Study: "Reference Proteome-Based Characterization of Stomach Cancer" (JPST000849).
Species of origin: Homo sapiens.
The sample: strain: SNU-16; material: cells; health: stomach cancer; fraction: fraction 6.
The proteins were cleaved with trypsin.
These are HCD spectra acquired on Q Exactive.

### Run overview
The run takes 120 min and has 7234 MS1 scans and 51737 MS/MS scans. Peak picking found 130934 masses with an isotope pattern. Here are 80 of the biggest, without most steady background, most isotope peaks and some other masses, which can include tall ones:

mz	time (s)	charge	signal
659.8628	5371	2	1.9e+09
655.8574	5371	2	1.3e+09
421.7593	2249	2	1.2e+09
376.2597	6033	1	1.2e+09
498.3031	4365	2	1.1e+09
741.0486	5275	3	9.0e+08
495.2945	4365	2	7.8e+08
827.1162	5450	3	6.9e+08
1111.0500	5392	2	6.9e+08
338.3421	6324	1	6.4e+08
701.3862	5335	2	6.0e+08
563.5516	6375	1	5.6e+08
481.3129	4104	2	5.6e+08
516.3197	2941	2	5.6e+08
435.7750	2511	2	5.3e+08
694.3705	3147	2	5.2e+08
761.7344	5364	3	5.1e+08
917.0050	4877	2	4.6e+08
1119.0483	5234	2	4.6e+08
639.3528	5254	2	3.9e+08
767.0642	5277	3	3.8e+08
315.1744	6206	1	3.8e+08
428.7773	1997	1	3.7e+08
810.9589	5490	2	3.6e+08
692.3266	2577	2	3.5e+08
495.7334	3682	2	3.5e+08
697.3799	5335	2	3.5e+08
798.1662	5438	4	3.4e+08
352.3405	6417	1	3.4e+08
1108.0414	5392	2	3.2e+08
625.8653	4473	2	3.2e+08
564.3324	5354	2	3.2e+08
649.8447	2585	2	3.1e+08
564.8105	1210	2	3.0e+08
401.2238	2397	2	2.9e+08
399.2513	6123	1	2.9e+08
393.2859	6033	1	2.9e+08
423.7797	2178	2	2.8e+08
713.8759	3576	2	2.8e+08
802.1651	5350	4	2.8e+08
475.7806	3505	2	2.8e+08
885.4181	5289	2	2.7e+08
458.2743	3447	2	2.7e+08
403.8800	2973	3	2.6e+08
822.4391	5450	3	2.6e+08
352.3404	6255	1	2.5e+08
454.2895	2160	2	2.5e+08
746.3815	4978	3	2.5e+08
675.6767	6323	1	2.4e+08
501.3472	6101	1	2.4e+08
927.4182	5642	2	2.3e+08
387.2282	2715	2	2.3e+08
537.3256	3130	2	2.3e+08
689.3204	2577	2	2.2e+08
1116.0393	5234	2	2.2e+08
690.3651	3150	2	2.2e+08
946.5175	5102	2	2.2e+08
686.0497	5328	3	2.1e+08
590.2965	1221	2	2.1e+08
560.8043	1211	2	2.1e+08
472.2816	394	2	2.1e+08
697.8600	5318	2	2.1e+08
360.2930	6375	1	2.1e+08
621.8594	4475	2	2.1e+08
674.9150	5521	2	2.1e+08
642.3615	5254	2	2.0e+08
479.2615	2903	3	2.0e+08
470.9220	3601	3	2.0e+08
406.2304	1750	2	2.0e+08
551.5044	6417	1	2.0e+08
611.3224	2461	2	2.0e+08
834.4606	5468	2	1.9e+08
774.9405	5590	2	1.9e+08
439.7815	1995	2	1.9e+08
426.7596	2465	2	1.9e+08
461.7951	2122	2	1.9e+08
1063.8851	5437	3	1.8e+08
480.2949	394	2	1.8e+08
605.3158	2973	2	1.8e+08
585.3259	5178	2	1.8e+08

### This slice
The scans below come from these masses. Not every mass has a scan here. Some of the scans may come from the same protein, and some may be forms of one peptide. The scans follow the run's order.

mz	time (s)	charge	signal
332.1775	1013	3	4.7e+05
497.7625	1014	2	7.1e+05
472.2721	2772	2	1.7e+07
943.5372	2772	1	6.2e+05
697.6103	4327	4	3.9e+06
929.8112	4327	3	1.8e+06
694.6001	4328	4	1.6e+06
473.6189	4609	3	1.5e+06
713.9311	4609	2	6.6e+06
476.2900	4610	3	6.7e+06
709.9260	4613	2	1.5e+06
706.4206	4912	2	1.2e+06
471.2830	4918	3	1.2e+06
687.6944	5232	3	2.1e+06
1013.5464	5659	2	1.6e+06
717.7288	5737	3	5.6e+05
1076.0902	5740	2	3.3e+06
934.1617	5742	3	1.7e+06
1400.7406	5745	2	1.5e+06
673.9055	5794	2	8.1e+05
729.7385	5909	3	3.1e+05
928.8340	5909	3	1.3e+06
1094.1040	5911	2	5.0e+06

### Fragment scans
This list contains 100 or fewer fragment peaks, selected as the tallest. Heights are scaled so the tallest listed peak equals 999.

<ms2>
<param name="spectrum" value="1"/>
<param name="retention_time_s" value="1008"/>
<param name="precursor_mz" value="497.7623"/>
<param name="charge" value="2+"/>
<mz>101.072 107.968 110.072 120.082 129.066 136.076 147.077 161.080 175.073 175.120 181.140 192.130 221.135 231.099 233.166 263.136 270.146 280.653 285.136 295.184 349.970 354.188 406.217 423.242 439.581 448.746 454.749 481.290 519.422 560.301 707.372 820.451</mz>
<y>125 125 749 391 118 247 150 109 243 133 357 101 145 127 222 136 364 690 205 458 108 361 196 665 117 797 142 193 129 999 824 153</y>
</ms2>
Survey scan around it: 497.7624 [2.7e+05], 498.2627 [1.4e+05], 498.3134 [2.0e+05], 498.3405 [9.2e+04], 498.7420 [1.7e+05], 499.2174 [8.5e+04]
Match: SSLFHQGGR(+6) (prob. 0.99)
Identified fragments: 101.072 is imm(Q); 110.072 is imm(H); 120.082 is imm(F); 147.077 is a(2); 175.073 is b(2); 181.140 is y(1); 221.135 is y(2)-NH3; 270.146 is b(3)-H2O; 280.653 is y(5)²⁺; 285.136 is FH internal; 295.184 is y(3); 354.188 is y(6)²⁺; 406.217 is y(4)-NH3; 423.242 is y(4); 560.301 is y(5); 707.372 is y(6); 820.451 is y(7)

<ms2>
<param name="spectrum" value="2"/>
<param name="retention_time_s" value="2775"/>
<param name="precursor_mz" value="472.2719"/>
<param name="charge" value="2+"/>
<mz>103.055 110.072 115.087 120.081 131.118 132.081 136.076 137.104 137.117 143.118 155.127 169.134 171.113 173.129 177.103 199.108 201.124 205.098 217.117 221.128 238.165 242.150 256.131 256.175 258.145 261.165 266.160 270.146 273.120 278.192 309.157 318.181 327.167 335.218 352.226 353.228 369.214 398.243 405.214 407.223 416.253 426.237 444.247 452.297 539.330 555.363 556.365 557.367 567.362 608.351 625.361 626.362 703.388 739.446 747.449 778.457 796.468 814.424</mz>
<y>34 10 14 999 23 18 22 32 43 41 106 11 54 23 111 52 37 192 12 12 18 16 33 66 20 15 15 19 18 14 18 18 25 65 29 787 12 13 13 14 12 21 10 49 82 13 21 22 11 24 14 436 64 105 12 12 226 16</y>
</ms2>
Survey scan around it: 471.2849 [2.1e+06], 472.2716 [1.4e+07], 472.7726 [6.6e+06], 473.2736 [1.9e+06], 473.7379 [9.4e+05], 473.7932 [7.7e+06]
Match: FGISSVPTK(+8) (prob. 0.99)
Identified fragments: 120.081 is imm(F); 137.117 is y(1)-H2O; 143.118 is GI-CO internal; 155.127 is y(1); 171.113 is GI internal; 173.129 is IS-CO internal; 177.103 is a(2); 199.108 is PT internal; 201.124 is IS internal; 205.098 is b(2); 238.165 is y(2)-H2O; 256.175 is y(2); 258.145 is GIS internal; 261.165 is y(5)-H2O²⁺; 318.181 is b(3); 335.218 is y(3)-H2O; 353.228 is y(3); 405.214 is b(4); 452.297 is y(4); 539.330 is y(5); 608.351 is y(6)-H2O; 626.362 is y(6); 739.446 is y(7); 778.457 is y(8)-H2O; 796.468 is y(8)

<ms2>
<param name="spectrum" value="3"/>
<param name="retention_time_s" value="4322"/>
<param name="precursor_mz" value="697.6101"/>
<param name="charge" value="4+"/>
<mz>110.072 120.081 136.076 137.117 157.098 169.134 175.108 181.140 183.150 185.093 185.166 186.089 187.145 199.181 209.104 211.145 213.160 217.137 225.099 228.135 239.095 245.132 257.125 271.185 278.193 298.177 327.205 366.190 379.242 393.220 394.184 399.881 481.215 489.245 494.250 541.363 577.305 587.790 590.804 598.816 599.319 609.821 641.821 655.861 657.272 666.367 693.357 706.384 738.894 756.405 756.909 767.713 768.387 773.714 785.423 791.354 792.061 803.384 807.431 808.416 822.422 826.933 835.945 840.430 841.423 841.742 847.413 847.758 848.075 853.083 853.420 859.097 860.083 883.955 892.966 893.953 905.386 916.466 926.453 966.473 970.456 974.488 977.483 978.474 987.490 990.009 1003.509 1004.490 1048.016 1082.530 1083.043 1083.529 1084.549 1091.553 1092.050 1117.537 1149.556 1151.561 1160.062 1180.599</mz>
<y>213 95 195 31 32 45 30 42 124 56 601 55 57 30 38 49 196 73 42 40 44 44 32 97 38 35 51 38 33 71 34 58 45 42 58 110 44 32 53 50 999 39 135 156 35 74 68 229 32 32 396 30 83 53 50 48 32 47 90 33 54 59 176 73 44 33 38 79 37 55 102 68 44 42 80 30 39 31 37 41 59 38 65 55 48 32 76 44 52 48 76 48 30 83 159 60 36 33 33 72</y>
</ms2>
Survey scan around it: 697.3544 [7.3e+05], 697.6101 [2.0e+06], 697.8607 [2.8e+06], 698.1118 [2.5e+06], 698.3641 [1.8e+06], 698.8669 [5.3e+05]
Match: VINAAHSFYNGTTTLPISDEDR(+6)TPR(+6) (prob. 0.99)
Identified fragments: 110.072 is imm(H); 120.081 is imm(F); 136.076 is imm(Y); 181.140 is y(1); 183.150 is LP-CO internal; 185.166 is a(2); 186.089 is NA internal; 209.104 is AH internal; 211.145 is LP internal; 213.160 is b(2); 225.099 is HS internal; 228.135 is IN internal; 257.125 is NAA internal; 271.185 is y(4)²⁺; 278.193 is y(2); 298.177 is PIS internal; 327.205 is b(3); 379.242 is y(3); 393.220 is y(6)²⁺; 394.184 is NAAH internal; 399.881 is y(10)³⁺; 494.250 is y(8)²⁺; 541.363 is y(4); 587.790 is b(11)²⁺; 590.804 is y(10)-NH3²⁺; 599.319 is y(10)²⁺; 655.861 is y(11)²⁺; 657.272 is PISDED internal; 706.384 is y(12)²⁺; 756.909 is y(13)²⁺; 773.714 is y(20)³⁺; 785.423 is y(6); 807.431 is y(14)²⁺; 822.422 is b(8)-H2O; 826.933 is y(15)-H2O²⁺; 835.945 is y(15)²⁺; 840.430 is b(8); 859.097 is y(23)³⁺; 883.955 is y(16)-H2O²⁺; 892.966 is y(16)²⁺; 970.456 is y(8)-NH3; 974.488 is y(17)²⁺; 987.490 is y(8); 1003.509 is b(9); 1082.530 is y(19)-H2O²⁺; 1083.043 is y(19)-NH3²⁺; 1091.553 is y(19)²⁺; 1092.050 is y(19)²⁺+i; 1117.537 is b(10); 1151.561 is y(20)-NH3²⁺; 1180.599 is y(10)-NH3

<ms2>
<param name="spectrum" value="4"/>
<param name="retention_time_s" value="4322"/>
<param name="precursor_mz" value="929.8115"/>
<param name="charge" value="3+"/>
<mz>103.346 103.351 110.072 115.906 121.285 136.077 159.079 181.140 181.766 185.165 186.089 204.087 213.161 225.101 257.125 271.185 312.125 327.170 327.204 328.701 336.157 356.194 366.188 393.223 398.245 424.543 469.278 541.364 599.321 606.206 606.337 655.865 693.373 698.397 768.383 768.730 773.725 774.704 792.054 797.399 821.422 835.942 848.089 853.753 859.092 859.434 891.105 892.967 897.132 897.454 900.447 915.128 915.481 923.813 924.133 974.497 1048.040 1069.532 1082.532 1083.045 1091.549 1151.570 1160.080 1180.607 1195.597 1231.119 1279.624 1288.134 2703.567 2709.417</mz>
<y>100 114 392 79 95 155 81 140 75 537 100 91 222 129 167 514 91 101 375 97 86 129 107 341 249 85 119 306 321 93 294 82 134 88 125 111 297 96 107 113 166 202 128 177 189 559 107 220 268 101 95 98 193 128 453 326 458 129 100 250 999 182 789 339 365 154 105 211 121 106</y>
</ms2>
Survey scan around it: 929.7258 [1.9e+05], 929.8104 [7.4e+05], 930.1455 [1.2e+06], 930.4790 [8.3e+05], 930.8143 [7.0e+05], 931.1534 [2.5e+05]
Same neutral mass as scan 3, in a different charge state and at about the same time. Recurring here: scan 3's y(6)²⁺, y(10)²⁺, y(11)²⁺, y(15)²⁺, y(16)²⁺, y(17)²⁺, y(19)²⁺ and y(23)³⁺.
Match: VINAAHSFYNGTTTLPISDEDR(+6)TPR(+6) (prob. 0.99)
Identified fragments: 110.072 is imm(H); 136.077 is imm(Y); 159.079 is GT internal; 181.140 is y(1); 185.165 is a(2); 186.089 is NA internal; 213.161 is b(2); 225.101 is HS internal; 257.125 is NAA internal; 271.185 is y(4)²⁺; 327.204 is b(3); 328.701 is y(5)²⁺; 393.223 is y(6)²⁺; 398.245 is b(4); 469.278 is b(5); 541.364 is y(4); 599.321 is y(10)²⁺; 606.337 is b(6); 655.865 is y(11)²⁺; 693.373 is b(7); 835.942 is y(15)²⁺; 859.092 is y(23)³⁺; 859.434 is y(23)³⁺+i; 892.967 is y(16)²⁺; 923.813 is precursor-H2O³⁺; 924.133 is precursor-NH3³⁺; 974.497 is y(17)²⁺; 1048.040 is y(18)²⁺; 1082.532 is y(19)-H2O²⁺; 1083.045 is y(19)-NH3²⁺; 1091.549 is y(19)²⁺; 1151.570 is y(20)-NH3²⁺; 1160.080 is y(20)²⁺; 1180.607 is y(10)-NH3; 1195.597 is y(21)²⁺; 1231.119 is y(22)²⁺; 1279.624 is y(23)-NH3²⁺; 1288.134 is y(23)²⁺

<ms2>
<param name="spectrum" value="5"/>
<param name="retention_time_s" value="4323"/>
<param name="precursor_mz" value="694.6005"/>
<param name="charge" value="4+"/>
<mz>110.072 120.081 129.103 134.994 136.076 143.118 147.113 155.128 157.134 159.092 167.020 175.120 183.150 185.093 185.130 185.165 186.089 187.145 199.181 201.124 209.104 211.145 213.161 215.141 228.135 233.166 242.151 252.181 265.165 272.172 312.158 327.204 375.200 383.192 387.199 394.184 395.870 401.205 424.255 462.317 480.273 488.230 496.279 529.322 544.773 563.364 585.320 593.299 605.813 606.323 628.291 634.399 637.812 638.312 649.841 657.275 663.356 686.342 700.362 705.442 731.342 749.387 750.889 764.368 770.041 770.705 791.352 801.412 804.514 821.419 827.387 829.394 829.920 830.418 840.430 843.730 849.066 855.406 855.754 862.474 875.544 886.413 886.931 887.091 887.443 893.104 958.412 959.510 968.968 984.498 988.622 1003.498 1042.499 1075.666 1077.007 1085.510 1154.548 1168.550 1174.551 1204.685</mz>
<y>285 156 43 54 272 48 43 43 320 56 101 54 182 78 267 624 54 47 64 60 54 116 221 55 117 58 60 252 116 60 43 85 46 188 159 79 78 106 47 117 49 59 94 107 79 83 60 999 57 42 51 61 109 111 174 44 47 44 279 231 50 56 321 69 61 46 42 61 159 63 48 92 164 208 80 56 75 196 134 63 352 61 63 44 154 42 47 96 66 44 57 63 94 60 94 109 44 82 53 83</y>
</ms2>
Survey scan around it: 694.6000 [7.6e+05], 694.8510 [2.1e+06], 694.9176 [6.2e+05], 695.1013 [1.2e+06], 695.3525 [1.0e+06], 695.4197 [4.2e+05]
Against scan 3, the neutral mass is about 12.04 Da lighter. Recurring here: scan 3's b(2), b(3), b(8) and b(9). Shifted by that mass, divided by the ion's charge: scan 3's y(4) to 529.322, y(4)²⁺ to 265.165, y(6)²⁺ to 387.199, y(8)²⁺ to 488.230, y(10)²⁺ to 593.299.
Match: VINAAHSFYNGTTTLPISDEDRTPR (prob. 0.99)
Identified fragments: 110.072 is imm(H); 120.081 is imm(F); 136.076 is imm(Y); 175.120 is y(1); 183.150 is LP-CO internal; 185.165 is a(2); 186.089 is NA internal; 187.145 is TL-CO internal; 201.124 is IS internal; 209.104 is AH internal; 211.145 is LP internal; 213.161 is b(2); 215.141 is TL internal; 228.135 is IN internal; 265.165 is y(4)²⁺; 272.172 is y(2); 327.204 is b(3); 387.199 is y(6)²⁺; 394.184 is NAAH internal; 395.870 is y(10)³⁺; 488.230 is y(8)²⁺; 529.322 is y(4); 544.773 is y(9)²⁺; 593.299 is y(10)²⁺; 638.312 is b(12)²⁺; 649.841 is y(11)²⁺; 657.275 is PISDED internal; 700.362 is y(12)²⁺; 750.889 is y(13)²⁺; 801.412 is y(14)²⁺; 821.419 is y(15)-NH3²⁺; 829.920 is y(15)²⁺; 830.418 is y(15)²⁺+i; 840.430 is b(8); 886.931 is y(16)²⁺; 958.412 is y(8)-NH3; 1003.498 is b(9); 1077.007 is y(19)-NH3²⁺; 1085.510 is y(19)²⁺; 1168.550 is y(10)-NH3; 1174.551 is b(11)

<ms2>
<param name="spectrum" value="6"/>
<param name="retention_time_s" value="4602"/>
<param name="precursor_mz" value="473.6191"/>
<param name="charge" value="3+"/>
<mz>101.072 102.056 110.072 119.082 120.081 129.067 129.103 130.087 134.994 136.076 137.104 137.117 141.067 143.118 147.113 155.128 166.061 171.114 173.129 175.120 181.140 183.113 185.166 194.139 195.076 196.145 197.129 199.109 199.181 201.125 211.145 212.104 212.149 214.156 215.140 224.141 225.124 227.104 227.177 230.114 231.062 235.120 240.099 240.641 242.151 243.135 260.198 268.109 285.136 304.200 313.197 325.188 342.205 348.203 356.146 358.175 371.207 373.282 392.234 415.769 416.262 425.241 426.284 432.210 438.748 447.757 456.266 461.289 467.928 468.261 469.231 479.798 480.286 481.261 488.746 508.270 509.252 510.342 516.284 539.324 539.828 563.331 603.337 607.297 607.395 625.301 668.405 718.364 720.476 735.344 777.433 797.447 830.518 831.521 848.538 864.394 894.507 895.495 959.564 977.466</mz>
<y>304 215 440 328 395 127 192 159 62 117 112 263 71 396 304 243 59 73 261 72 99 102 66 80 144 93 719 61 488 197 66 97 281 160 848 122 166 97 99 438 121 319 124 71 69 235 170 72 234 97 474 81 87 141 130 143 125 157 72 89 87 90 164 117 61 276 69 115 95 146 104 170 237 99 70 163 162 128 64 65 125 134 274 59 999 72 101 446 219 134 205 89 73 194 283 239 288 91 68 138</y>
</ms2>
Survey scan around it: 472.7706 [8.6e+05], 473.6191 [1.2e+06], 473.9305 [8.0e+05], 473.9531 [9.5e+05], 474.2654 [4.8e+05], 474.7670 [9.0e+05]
Match: ELVTQQLPHLLK (prob. 0.99)
Identified fragments: 101.072 is imm(Q); 102.056 is a(1); 110.072 is imm(H); 129.103 is y(1)-H2O; 130.087 is y(1)-NH3; 147.113 is y(1); 215.140 is a(2); 225.124 is b(2)-H2O; 243.135 is b(2); 260.198 is y(2); 304.200 is y(5)²⁺; 342.205 is b(3); 348.203 is LPH internal; 358.175 is TQQ internal; 373.282 is y(3); 416.262 is y(7)-NH3²⁺; 425.241 is b(4)-H2O; 461.289 is LPHL internal; 480.286 is y(8)-NH3²⁺; 510.342 is y(4); 539.324 is y(9)²⁺; 607.395 is y(5); 720.476 is y(6); 848.538 is y(7); 959.564 is y(8)-NH3

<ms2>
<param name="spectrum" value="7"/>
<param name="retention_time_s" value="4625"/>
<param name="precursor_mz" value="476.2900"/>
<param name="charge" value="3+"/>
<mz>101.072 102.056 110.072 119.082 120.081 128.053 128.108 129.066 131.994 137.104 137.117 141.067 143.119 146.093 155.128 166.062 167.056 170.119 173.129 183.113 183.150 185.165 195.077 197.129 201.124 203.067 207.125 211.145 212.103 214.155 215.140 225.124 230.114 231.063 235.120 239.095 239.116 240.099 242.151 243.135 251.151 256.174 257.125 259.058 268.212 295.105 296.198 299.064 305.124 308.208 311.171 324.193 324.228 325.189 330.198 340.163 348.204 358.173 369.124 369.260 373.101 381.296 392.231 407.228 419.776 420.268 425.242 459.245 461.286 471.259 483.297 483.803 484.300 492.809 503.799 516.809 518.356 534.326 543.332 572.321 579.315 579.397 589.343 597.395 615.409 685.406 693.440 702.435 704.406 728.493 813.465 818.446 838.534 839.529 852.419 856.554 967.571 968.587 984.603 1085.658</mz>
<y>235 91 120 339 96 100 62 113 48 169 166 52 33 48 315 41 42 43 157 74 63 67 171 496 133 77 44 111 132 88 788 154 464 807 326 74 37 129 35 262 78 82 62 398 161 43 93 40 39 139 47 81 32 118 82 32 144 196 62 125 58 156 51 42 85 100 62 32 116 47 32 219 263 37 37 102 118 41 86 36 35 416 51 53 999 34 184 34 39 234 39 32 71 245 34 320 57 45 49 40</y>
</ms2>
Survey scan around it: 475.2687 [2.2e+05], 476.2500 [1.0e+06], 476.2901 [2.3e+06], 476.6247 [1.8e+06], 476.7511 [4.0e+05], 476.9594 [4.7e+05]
Against scan 6, the neutral mass is about 8.01 Da heavier. Shared peaks include that scan's b(2). Shifted by that mass: scan 6's y(1) to 155.128, y(2) to 268.212, y(3) to 381.296, y(4) to 518.356, y(5) to 615.409.
Match: ELVTQQLPHLLK(+8) (prob. 0.99)
Identified fragments: 101.072 is imm(Q); 102.056 is a(1); 110.072 is imm(H); 137.117 is y(1)-H2O; 155.128 is y(1); 215.140 is a(2); 225.124 is b(2)-H2O; 243.135 is b(2); 268.212 is y(2); 308.208 is y(5)²⁺; 324.193 is b(3)-H2O; 340.163 is TQQ-H2O internal; 348.204 is LPH internal; 358.173 is TQQ internal; 381.296 is y(3); 420.268 is y(7)-NH3²⁺; 425.242 is b(4)-H2O; 461.286 is LPHL internal; 471.259 is TQQL internal; 484.300 is y(8)-NH3²⁺; 492.809 is y(8)²⁺; 518.356 is y(4); 534.326 is y(9)-H2O²⁺; 543.332 is y(9)²⁺; 615.409 is y(5); 728.493 is y(6); 839.529 is y(7)-NH3; 856.554 is y(7); 984.603 is y(8); 1085.658 is y(9)

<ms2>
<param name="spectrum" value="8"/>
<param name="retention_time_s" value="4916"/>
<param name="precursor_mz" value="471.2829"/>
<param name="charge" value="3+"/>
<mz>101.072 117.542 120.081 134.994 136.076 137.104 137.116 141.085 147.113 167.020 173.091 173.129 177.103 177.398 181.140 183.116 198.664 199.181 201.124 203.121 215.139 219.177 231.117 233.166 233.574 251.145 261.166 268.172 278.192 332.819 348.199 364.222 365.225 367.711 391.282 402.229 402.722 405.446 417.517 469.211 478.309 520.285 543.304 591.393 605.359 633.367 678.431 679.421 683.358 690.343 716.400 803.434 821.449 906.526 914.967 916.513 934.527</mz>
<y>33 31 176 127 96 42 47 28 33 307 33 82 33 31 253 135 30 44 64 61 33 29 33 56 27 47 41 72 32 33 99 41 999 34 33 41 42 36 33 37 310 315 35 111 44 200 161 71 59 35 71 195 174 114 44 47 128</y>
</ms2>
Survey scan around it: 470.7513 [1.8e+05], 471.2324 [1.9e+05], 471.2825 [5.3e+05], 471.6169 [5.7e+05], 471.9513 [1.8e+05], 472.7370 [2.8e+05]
Match: DR(+6)IEITSLLPSR(+6) (prob. 0.99)
Identified fragments: 173.129 is SL-CO internal; 181.140 is y(1); 183.116 is y(3)²⁺; 201.124 is SL internal; 215.139 is IT internal; 251.145 is y(2)-NH3; 268.172 is y(2); 348.199 is y(3)-NH3; 365.225 is y(3); 367.711 is b(6)²⁺; 478.309 is y(4); 520.285 is b(4); 591.393 is y(5); 633.367 is b(5); 678.431 is y(6); 716.400 is b(6)-H2O; 803.434 is b(7)-H2O; 821.449 is b(7); 916.513 is b(8)-H2O; 934.527 is b(8)

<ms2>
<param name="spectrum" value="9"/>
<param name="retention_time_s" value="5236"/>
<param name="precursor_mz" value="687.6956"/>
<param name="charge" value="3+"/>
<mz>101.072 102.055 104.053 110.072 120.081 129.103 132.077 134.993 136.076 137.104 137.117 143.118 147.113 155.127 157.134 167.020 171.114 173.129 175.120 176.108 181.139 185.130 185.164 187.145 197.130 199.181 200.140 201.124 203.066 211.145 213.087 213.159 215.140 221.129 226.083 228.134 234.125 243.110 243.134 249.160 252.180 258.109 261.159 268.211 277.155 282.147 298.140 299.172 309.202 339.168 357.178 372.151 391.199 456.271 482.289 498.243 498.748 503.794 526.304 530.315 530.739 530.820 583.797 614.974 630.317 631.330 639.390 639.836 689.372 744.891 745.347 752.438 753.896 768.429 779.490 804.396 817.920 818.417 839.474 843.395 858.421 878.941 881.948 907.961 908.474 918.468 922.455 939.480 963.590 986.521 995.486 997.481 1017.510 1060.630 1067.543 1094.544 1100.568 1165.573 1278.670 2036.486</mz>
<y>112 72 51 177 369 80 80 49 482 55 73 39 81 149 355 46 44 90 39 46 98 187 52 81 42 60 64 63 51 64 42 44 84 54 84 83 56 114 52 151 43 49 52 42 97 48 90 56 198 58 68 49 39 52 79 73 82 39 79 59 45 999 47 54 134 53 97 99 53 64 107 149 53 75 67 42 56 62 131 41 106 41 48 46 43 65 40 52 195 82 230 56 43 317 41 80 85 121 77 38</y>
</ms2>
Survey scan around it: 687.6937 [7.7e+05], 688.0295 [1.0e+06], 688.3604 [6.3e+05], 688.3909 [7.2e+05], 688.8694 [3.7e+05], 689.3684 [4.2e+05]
Match: ALNQEQVIAVHIDNGFMR(+6) (prob. 0.99)
Identified fragments: 101.072 is imm(Q); 102.055 is imm(E); 104.053 is imm(M); 110.072 is imm(H); 120.081 is imm(F); 157.134 is a(2); 181.139 is y(1); 185.130 is b(2); 282.147 is b(3)-NH3; 299.172 is b(3); 339.168 is EQV-H2O internal; 357.178 is EQV internal; 372.151 is NQE internal; 498.243 is y(8)²⁺; 498.748 is y(8)²⁺+i; 630.317 is y(5); 631.330 is y(11)-NH3²⁺; 639.836 is y(11)²⁺; 689.372 is y(12)²⁺; 744.891 is y(13)-NH3²⁺; 745.347 is y(6); 817.920 is y(14)²⁺; 818.417 is y(14)²⁺+i; 858.421 is y(7); 881.948 is y(15)²⁺; 986.521 is y(17)-H2O²⁺; 995.486 is y(8); 1094.544 is y(9); 1165.573 is y(10); 1278.670 is y(11)

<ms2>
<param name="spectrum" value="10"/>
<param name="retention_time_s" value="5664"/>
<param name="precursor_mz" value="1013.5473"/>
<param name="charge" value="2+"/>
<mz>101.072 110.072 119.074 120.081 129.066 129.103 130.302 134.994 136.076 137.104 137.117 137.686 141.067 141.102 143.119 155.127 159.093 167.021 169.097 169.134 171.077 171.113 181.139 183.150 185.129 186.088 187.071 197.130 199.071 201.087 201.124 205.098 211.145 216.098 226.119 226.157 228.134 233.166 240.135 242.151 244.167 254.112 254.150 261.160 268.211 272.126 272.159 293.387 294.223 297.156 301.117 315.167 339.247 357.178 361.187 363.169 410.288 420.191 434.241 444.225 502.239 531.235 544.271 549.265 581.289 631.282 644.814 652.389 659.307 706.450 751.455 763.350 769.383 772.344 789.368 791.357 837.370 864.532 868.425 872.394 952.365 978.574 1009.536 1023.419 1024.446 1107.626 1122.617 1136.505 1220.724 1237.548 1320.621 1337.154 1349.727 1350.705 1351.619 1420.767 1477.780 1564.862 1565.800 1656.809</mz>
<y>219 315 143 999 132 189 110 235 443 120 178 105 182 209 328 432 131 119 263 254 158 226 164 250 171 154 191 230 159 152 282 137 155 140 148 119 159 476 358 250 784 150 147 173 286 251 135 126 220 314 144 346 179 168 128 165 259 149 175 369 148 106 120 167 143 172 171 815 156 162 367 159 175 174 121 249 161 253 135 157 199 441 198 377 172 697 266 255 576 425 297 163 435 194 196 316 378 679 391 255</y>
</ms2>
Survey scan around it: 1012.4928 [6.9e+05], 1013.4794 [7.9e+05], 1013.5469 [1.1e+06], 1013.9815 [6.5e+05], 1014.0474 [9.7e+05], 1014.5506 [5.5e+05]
Match: GTVGFSGAELENLVNQAALK(+8) (prob. 0.90)
Identified fragments: 101.072 is imm(Q); 120.081 is imm(F); 137.117 is y(1)-H2O; 141.067 is b(2)-H2O; 155.127 is y(1); 216.098 is SGA internal; 240.135 is b(3)-H2O; 268.211 is y(2); 297.156 is b(4)-H2O; 315.167 is b(4); 339.247 is y(3); 357.178 is LEN internal; 363.169 is FSGA internal; 410.288 is y(4); 444.225 is b(5)-H2O; 549.265 is b(6); 652.389 is y(6); 659.307 is b(8)-H2O; 751.455 is y(7); 864.532 is y(8); 978.574 is y(9); 1107.626 is y(10); 1220.724 is y(11); 1349.727 is y(12); 1420.767 is y(13); 1564.862 is y(15)

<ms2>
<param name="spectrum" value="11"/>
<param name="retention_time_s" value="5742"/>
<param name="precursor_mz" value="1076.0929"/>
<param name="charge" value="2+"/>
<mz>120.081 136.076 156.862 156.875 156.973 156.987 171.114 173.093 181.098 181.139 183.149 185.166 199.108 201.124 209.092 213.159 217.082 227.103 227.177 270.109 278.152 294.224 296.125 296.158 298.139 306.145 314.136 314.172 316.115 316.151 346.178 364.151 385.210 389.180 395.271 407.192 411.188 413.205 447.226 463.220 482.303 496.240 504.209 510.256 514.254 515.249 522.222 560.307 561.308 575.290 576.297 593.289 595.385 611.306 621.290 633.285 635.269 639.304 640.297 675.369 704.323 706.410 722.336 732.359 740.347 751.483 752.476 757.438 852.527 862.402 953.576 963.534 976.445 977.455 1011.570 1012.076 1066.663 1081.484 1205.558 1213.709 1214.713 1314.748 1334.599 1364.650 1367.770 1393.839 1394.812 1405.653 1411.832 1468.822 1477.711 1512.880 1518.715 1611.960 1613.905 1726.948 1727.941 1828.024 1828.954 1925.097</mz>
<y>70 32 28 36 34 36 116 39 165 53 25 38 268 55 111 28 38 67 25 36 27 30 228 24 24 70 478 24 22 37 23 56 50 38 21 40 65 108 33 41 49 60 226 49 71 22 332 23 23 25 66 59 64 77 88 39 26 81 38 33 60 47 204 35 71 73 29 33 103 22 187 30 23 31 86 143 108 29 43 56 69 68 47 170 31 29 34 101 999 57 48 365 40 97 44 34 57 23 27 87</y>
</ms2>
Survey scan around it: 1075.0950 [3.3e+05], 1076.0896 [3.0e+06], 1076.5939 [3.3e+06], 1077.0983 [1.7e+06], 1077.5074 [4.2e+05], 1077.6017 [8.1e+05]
Match: EPPTDVTPTFLTTGVLSTLR(+6) (prob. 0.99)
Identified fragments: 120.081 is imm(F); 181.139 is y(1); 185.166 is VL-CO internal; 199.108 is a(2); 201.124 is VT internal; 209.092 is b(2)-H2O; 213.159 is VL internal; 217.082 is TD internal; 227.103 is b(2); 294.224 is y(2); 296.125 is PTD-H2O internal; 296.158 is a(3); 298.139 is TDV-H2O internal; 306.145 is b(3)-H2O; 314.136 is PTD internal; 316.151 is TDV internal; 346.178 is PTF internal; 395.271 is y(3); 407.192 is b(4)-H2O; 411.188 is PPTD internal; 413.205 is PTDV internal; 447.226 is TPTF internal; 482.303 is y(4); 510.256 is PPTDV internal; 514.254 is PTDVT internal; 522.222 is b(5)-H2O; 560.307 is PTFLT internal; 595.385 is y(5); 611.306 is a(6); 621.290 is b(6)-H2O; 639.304 is b(6); 706.410 is y(13)²⁺; 722.336 is b(7)-H2O; 740.347 is b(7); 751.483 is y(7); 852.527 is y(8); 953.576 is y(9); 1011.570 is y(19)²⁺; 1012.076 is y(19)²⁺+i; 1066.663 is y(10); 1213.709 is y(11); 1214.713 is y(11)+i; 1393.839 is y(13)-H2O; 1394.812 is y(13)-NH3; 1411.832 is y(13); 1512.880 is y(14); 1611.960 is y(15); 1726.948 is y(16); 1727.941 is y(16)+i; 1828.024 is y(17); 1925.097 is y(18)

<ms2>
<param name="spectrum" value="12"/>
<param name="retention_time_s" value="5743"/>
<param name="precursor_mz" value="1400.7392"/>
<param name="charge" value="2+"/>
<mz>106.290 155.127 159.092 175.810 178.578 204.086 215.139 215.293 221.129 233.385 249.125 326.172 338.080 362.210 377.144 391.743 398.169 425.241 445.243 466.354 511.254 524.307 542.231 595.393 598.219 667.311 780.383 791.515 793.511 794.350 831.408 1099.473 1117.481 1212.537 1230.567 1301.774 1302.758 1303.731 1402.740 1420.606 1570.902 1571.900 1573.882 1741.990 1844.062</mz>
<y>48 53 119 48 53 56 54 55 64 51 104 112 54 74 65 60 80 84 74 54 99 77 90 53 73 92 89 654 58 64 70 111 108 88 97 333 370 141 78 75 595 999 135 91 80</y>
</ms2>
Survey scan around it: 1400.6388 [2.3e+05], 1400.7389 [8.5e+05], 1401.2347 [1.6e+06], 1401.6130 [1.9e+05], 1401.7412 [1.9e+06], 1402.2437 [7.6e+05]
Match: TFITSDFM(ox)TGIPATPGNEIPVEVVLK(+8) (prob. 0.90)
Identified fragments: 155.127 is y(1); 215.139 is IT internal; 221.129 is a(2); 249.125 is b(2); 326.172 is PVE internal; 362.210 is b(3); 398.169 is PGNE internal; 425.241 is PVEV internal; 445.243 is b(4)-H2O; 466.354 is y(4); 511.254 is PGNEI internal; 524.307 is PVEVV internal; 595.393 is y(5); 791.515 is y(7); 1099.473 is b(10)-H2O; 1117.481 is b(10); 1230.567 is b(11); 1301.774 is y(12); 1570.902 is y(15); 1571.900 is y(15)+i

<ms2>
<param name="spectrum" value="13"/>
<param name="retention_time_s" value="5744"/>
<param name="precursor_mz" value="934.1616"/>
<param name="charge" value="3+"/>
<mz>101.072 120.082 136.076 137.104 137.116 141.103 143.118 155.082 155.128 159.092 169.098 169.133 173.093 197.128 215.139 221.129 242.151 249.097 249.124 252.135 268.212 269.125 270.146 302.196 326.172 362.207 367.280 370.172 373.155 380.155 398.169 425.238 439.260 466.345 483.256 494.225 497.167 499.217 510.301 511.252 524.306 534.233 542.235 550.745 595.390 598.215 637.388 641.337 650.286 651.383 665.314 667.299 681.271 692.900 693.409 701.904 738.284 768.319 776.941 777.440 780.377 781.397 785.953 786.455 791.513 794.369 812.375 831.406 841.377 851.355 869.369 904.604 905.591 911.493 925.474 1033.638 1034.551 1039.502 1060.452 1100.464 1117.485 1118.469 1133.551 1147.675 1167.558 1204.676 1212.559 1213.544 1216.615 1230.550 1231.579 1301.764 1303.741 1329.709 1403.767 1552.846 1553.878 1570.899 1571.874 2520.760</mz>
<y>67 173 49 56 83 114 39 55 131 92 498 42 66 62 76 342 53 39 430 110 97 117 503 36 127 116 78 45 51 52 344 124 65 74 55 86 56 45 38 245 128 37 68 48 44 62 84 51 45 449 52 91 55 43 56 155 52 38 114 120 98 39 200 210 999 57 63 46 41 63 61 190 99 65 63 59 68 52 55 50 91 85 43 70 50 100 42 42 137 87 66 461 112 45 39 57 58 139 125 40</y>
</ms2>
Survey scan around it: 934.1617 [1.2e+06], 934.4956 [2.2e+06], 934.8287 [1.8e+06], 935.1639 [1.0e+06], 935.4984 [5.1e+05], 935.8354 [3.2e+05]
Same neutral mass as scan 12, in a different charge state and at about the same time. Shared peaks include that scan's b(10), b(11), y(1), y(4), y(5), y(7), y(12) and y(15).
Match: TFITSDFM(ox)TGIPATPGNEIPVEVVLK(+8) (prob. 0.99)
Identified fragments: 120.082 is imm(F); 137.116 is y(1)-H2O; 141.103 is PA-CO internal; 155.082 is PG internal; 155.128 is y(1); 169.098 is PA internal; 169.133 is PV-CO internal; 173.093 is AT internal; 197.128 is PV internal; 215.139 is IT internal; 221.129 is a(2); 249.124 is b(2); 252.135 is PAT-H2O internal; 268.212 is y(2); 269.125 is PGN internal; 270.146 is PAT internal; 326.172 is PVE internal; 362.207 is b(3); 367.280 is y(3); 370.172 is TPGN internal; 398.169 is PGNE internal; 425.238 is PVEV internal; 466.345 is y(4); 497.167 is SDFM(ox) internal; 511.252 is PGNEI internal; 524.306 is PVEVV internal; 595.390 is y(5); 637.388 is PVEVVL internal; 651.383 is y(12)²⁺; 665.314 is b(6); 692.900 is y(13)-H2O²⁺; 701.904 is y(13)²⁺; 776.941 is y(15)-H2O²⁺; 777.440 is y(15)-NH3²⁺; 785.953 is y(15)²⁺; 786.455 is y(15)²⁺+i; 791.513 is y(7); 794.369 is b(7)-H2O; 812.375 is b(7); 904.604 is y(8); 1033.638 is y(9); 1060.452 is b(9); 1117.485 is b(10); 1147.675 is y(10); 1212.559 is b(11)-H2O; 1230.550 is b(11); 1301.764 is y(12); 1553.878 is y(15)-NH3; 1570.899 is y(15)

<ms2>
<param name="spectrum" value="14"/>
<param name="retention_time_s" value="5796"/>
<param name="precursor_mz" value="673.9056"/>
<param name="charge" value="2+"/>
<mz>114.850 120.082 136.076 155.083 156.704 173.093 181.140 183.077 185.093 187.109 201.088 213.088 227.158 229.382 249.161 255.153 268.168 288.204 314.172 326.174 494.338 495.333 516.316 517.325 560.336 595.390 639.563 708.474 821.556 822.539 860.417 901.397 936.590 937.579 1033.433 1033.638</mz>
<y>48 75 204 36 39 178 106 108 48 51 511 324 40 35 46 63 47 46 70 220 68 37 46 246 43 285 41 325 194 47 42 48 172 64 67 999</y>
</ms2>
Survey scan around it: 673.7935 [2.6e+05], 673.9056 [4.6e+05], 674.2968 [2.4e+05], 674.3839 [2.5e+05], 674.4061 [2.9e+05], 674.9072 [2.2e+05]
Match: EALPDILTSIIR(+6) (prob. 0.99)
Identified fragments: 173.093 is a(2); 181.140 is y(1); 183.077 is b(2)-H2O; 185.093 is PD-CO internal; 201.088 is b(2); 213.088 is PD internal; 314.172 is b(3); 326.174 is LPD internal; 494.338 is y(4); 517.325 is y(9)²⁺; 595.390 is y(5); 708.474 is y(6); 821.556 is y(7); 936.590 is y(8); 1033.638 is y(9)

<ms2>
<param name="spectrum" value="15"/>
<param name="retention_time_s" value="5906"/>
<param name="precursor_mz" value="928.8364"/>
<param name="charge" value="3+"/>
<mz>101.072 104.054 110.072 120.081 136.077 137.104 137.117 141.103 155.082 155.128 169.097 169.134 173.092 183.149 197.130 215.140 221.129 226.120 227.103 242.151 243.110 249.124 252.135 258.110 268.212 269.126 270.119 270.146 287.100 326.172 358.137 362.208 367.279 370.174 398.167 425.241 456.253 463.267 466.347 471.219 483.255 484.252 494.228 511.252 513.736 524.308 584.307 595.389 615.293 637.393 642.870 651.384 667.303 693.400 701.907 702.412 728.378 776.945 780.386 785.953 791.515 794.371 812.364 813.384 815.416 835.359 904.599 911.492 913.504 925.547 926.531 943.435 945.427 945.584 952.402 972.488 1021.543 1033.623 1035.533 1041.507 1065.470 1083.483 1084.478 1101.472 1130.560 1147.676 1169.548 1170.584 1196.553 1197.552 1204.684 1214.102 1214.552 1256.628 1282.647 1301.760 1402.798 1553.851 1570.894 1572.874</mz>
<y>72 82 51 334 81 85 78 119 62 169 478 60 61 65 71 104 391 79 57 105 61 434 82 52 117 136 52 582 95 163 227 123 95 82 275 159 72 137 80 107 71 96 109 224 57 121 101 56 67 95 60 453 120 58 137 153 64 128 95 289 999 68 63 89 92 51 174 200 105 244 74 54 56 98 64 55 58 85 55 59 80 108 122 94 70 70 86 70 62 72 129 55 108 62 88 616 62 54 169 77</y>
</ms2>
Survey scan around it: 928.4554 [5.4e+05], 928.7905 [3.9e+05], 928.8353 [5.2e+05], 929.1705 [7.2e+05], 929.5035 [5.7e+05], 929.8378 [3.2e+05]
Relative to scan 13, the neutral mass is about 15.98 Da lighter. Shared peaks include that scan's y(7), y(8), y(10), y(12), y(12)²⁺, y(13)²⁺, y(15) and y(15)²⁺.
Match: TFITSDFMTGIPATPGNEIPVEVVLK(+8) (prob. 0.90)
Identified fragments: 104.054 is imm(M); 120.081 is imm(F); 137.117 is y(1)-H2O; 141.103 is PA-CO internal; 155.082 is PG internal; 155.128 is y(1); 169.097 is PA internal; 169.134 is PV-CO internal; 173.092 is AT internal; 197.130 is PV internal; 215.140 is IT internal; 221.129 is a(2); 249.124 is b(2); 252.135 is PAT-H2O internal; 268.212 is y(2); 269.126 is PGN internal; 270.146 is PAT internal; 326.172 is PVE internal; 362.208 is b(3); 367.279 is y(3); 370.174 is TPGN internal; 398.167 is PGNE internal; 425.241 is PVEV internal; 466.347 is y(4); 511.252 is PGNEI internal; 524.308 is PVEVV internal; 595.389 is y(5); 637.393 is PVEVVL internal; 642.870 is y(12)-NH3²⁺; 651.384 is y(12)²⁺; 693.400 is y(13)-NH3²⁺; 701.907 is y(13)²⁺; 702.412 is y(13)²⁺+i; 776.945 is y(15)-H2O²⁺; 785.953 is y(15)²⁺; 791.515 is y(7); 794.371 is b(7)-H2O; 904.599 is y(8); 943.435 is b(8); 1083.483 is b(10)-H2O; 1084.478 is b(10)-H2O+i; 1147.676 is y(10); 1196.553 is b(11)-H2O; 1197.552 is b(11)-H2O+i; 1301.760 is y(12); 1402.798 is y(13); 1553.851 is y(15)-NH3; 1570.894 is y(15)

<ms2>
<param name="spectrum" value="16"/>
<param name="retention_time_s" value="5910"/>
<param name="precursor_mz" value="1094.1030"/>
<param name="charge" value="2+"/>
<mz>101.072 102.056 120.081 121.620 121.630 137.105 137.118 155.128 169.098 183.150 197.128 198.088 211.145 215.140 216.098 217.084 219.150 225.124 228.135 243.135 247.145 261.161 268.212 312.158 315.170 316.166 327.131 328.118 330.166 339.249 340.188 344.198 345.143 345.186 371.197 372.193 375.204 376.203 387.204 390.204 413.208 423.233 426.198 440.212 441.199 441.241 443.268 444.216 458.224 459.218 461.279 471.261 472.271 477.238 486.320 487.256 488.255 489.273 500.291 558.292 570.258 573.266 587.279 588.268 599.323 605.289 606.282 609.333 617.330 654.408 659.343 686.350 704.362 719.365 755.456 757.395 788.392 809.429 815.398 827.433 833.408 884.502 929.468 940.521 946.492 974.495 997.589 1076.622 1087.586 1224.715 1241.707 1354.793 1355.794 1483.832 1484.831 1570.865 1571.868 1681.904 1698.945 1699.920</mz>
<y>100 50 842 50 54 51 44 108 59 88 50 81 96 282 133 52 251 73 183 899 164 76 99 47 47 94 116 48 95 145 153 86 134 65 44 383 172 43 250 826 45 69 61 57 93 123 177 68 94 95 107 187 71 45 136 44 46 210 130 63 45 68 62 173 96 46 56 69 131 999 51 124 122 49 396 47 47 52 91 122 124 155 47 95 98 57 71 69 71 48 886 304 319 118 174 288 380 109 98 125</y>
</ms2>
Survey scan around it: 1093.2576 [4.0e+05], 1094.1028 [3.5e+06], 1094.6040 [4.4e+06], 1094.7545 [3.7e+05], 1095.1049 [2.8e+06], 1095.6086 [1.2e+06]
Match: ELFVQSEIFPLETPAFAIK(+8) (prob. 0.99)
Identified fragments: 101.072 is imm(Q); 102.056 is a(1); 120.081 is imm(F); 137.118 is y(1)-H2O; 155.128 is y(1); 169.098 is PA internal; 183.150 is PL-CO internal; 198.088 is QS-H2O internal; 211.145 is PL internal; 215.140 is a(2); 216.098 is QS internal; 217.084 is SE internal; 219.150 is FV-CO internal; 225.124 is b(2)-H2O; 228.135 is VQ internal; 243.135 is b(2); 247.145 is FV internal; 261.161 is LF internal; 268.212 is y(2); 312.158 is SEI-H2O internal; 315.170 is VQS internal; 316.166 is PAF internal; 327.131 is QSE-H2O internal; 330.166 is SEI internal; 339.249 is y(3); 340.188 is PLE internal; 345.143 is QSE internal; 372.193 is b(3)-H2O; 375.204 is FVQ internal; 387.204 is PAFA internal; 390.204 is b(3); 458.224 is QSEI internal; 461.279 is a(4); 471.261 is b(4)-H2O; 477.238 is SEIF internal; 486.320 is y(4); 487.256 is EIFP internal; 489.273 is b(4); 500.291 is PAFAI internal; 599.323 is b(5)-H2O; 617.330 is b(5); 654.408 is y(6); 686.350 is b(6)-H2O; 704.362 is b(6); 755.456 is y(7); 815.398 is b(7)-H2O; 833.408 is b(7); 884.502 is y(8); 929.468 is b(8)-NH3; 946.492 is b(8); 997.589 is y(9); 1076.622 is y(10)-H2O; 1241.707 is y(11); 1354.793 is y(12); 1355.794 is y(12)+i; 1483.832 is y(13); 1484.831 is y(13)+i; 1570.865 is y(14); 1571.868 is y(14)+i; 1681.904 is y(15)-NH3

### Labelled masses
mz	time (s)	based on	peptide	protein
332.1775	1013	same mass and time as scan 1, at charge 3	SSLFHQGGR(+6)	NUP43
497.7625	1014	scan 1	SSLFHQGGR(+6)	NUP43
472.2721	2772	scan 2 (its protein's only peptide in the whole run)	FGISSVPTK(+8)	SARNP (rests on one peptide)
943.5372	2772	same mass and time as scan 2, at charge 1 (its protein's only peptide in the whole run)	FGISSVPTK(+8)	SARNP (rests on one peptide)
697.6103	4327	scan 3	VINAAHSFYNGTTTLPISDEDR(+6)TPR(+6)	GMPS
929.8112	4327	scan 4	VINAAHSFYNGTTTLPISDEDR(+6)TPR(+6)	GMPS
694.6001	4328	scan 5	VINAAHSFYNGTTTLPISDEDRTPR	GMPS
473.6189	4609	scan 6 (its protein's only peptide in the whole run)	ELVTQQLPHLLK	S100A13 (rests on one peptide)
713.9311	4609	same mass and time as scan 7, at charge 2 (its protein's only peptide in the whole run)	ELVTQQLPHLLK(+8)	S100A13 (rests on one peptide)
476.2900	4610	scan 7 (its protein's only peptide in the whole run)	ELVTQQLPHLLK(+8)	S100A13 (rests on one peptide)
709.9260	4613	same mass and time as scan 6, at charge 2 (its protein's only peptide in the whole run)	ELVTQQLPHLLK	S100A13 (rests on one peptide)
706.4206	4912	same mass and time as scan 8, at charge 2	DR(+6)IEITSLLPSR(+6)	NUP43
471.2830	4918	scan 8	DR(+6)IEITSLLPSR(+6)	NUP43
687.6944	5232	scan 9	ALNQEQVIAVHIDNGFMR(+6)	GMPS
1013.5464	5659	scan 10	GTVGFSGAELENLVNQAALK(+8)	YME1L1
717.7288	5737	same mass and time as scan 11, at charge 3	EPPTDVTPTFLTTGVLSTLR(+6)	GMPS
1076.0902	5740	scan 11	EPPTDVTPTFLTTGVLSTLR(+6)	GMPS
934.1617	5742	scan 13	TFITSDFM(ox)TGIPATPGNEIPVEVVLK(+8)	GMPS
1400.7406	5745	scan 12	TFITSDFM(ox)TGIPATPGNEIPVEVVLK(+8)	GMPS
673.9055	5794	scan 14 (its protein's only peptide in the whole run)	EALPDILTSIIR(+6)	LONP2 (rests on one peptide)
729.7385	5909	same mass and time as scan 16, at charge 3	ELFVQSEIFPLETPAFAIK(+8)	GMPS
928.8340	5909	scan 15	TFITSDFMTGIPATPGNEIPVEVVLK(+8)	GMPS
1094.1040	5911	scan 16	ELFVQSEIFPLETPAFAIK(+8)	GMPS

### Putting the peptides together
- Scans 1 and 8: 2 peptides of Nucleoporin Nup43 (NUP43, Q8NFH3). These scans cover residues 299-307 and 338-349 of its 380 residues.
- Scans 3, 4, 5, 9, 11, 12, 13, 15 and 16: 5 peptides of GMP synthase [glutamine-hydrolyzing] (GMPS, P49915). These scans cover residues 47-65, 259-276, 296-320, 570-589 and 639-664 of its 693 residues.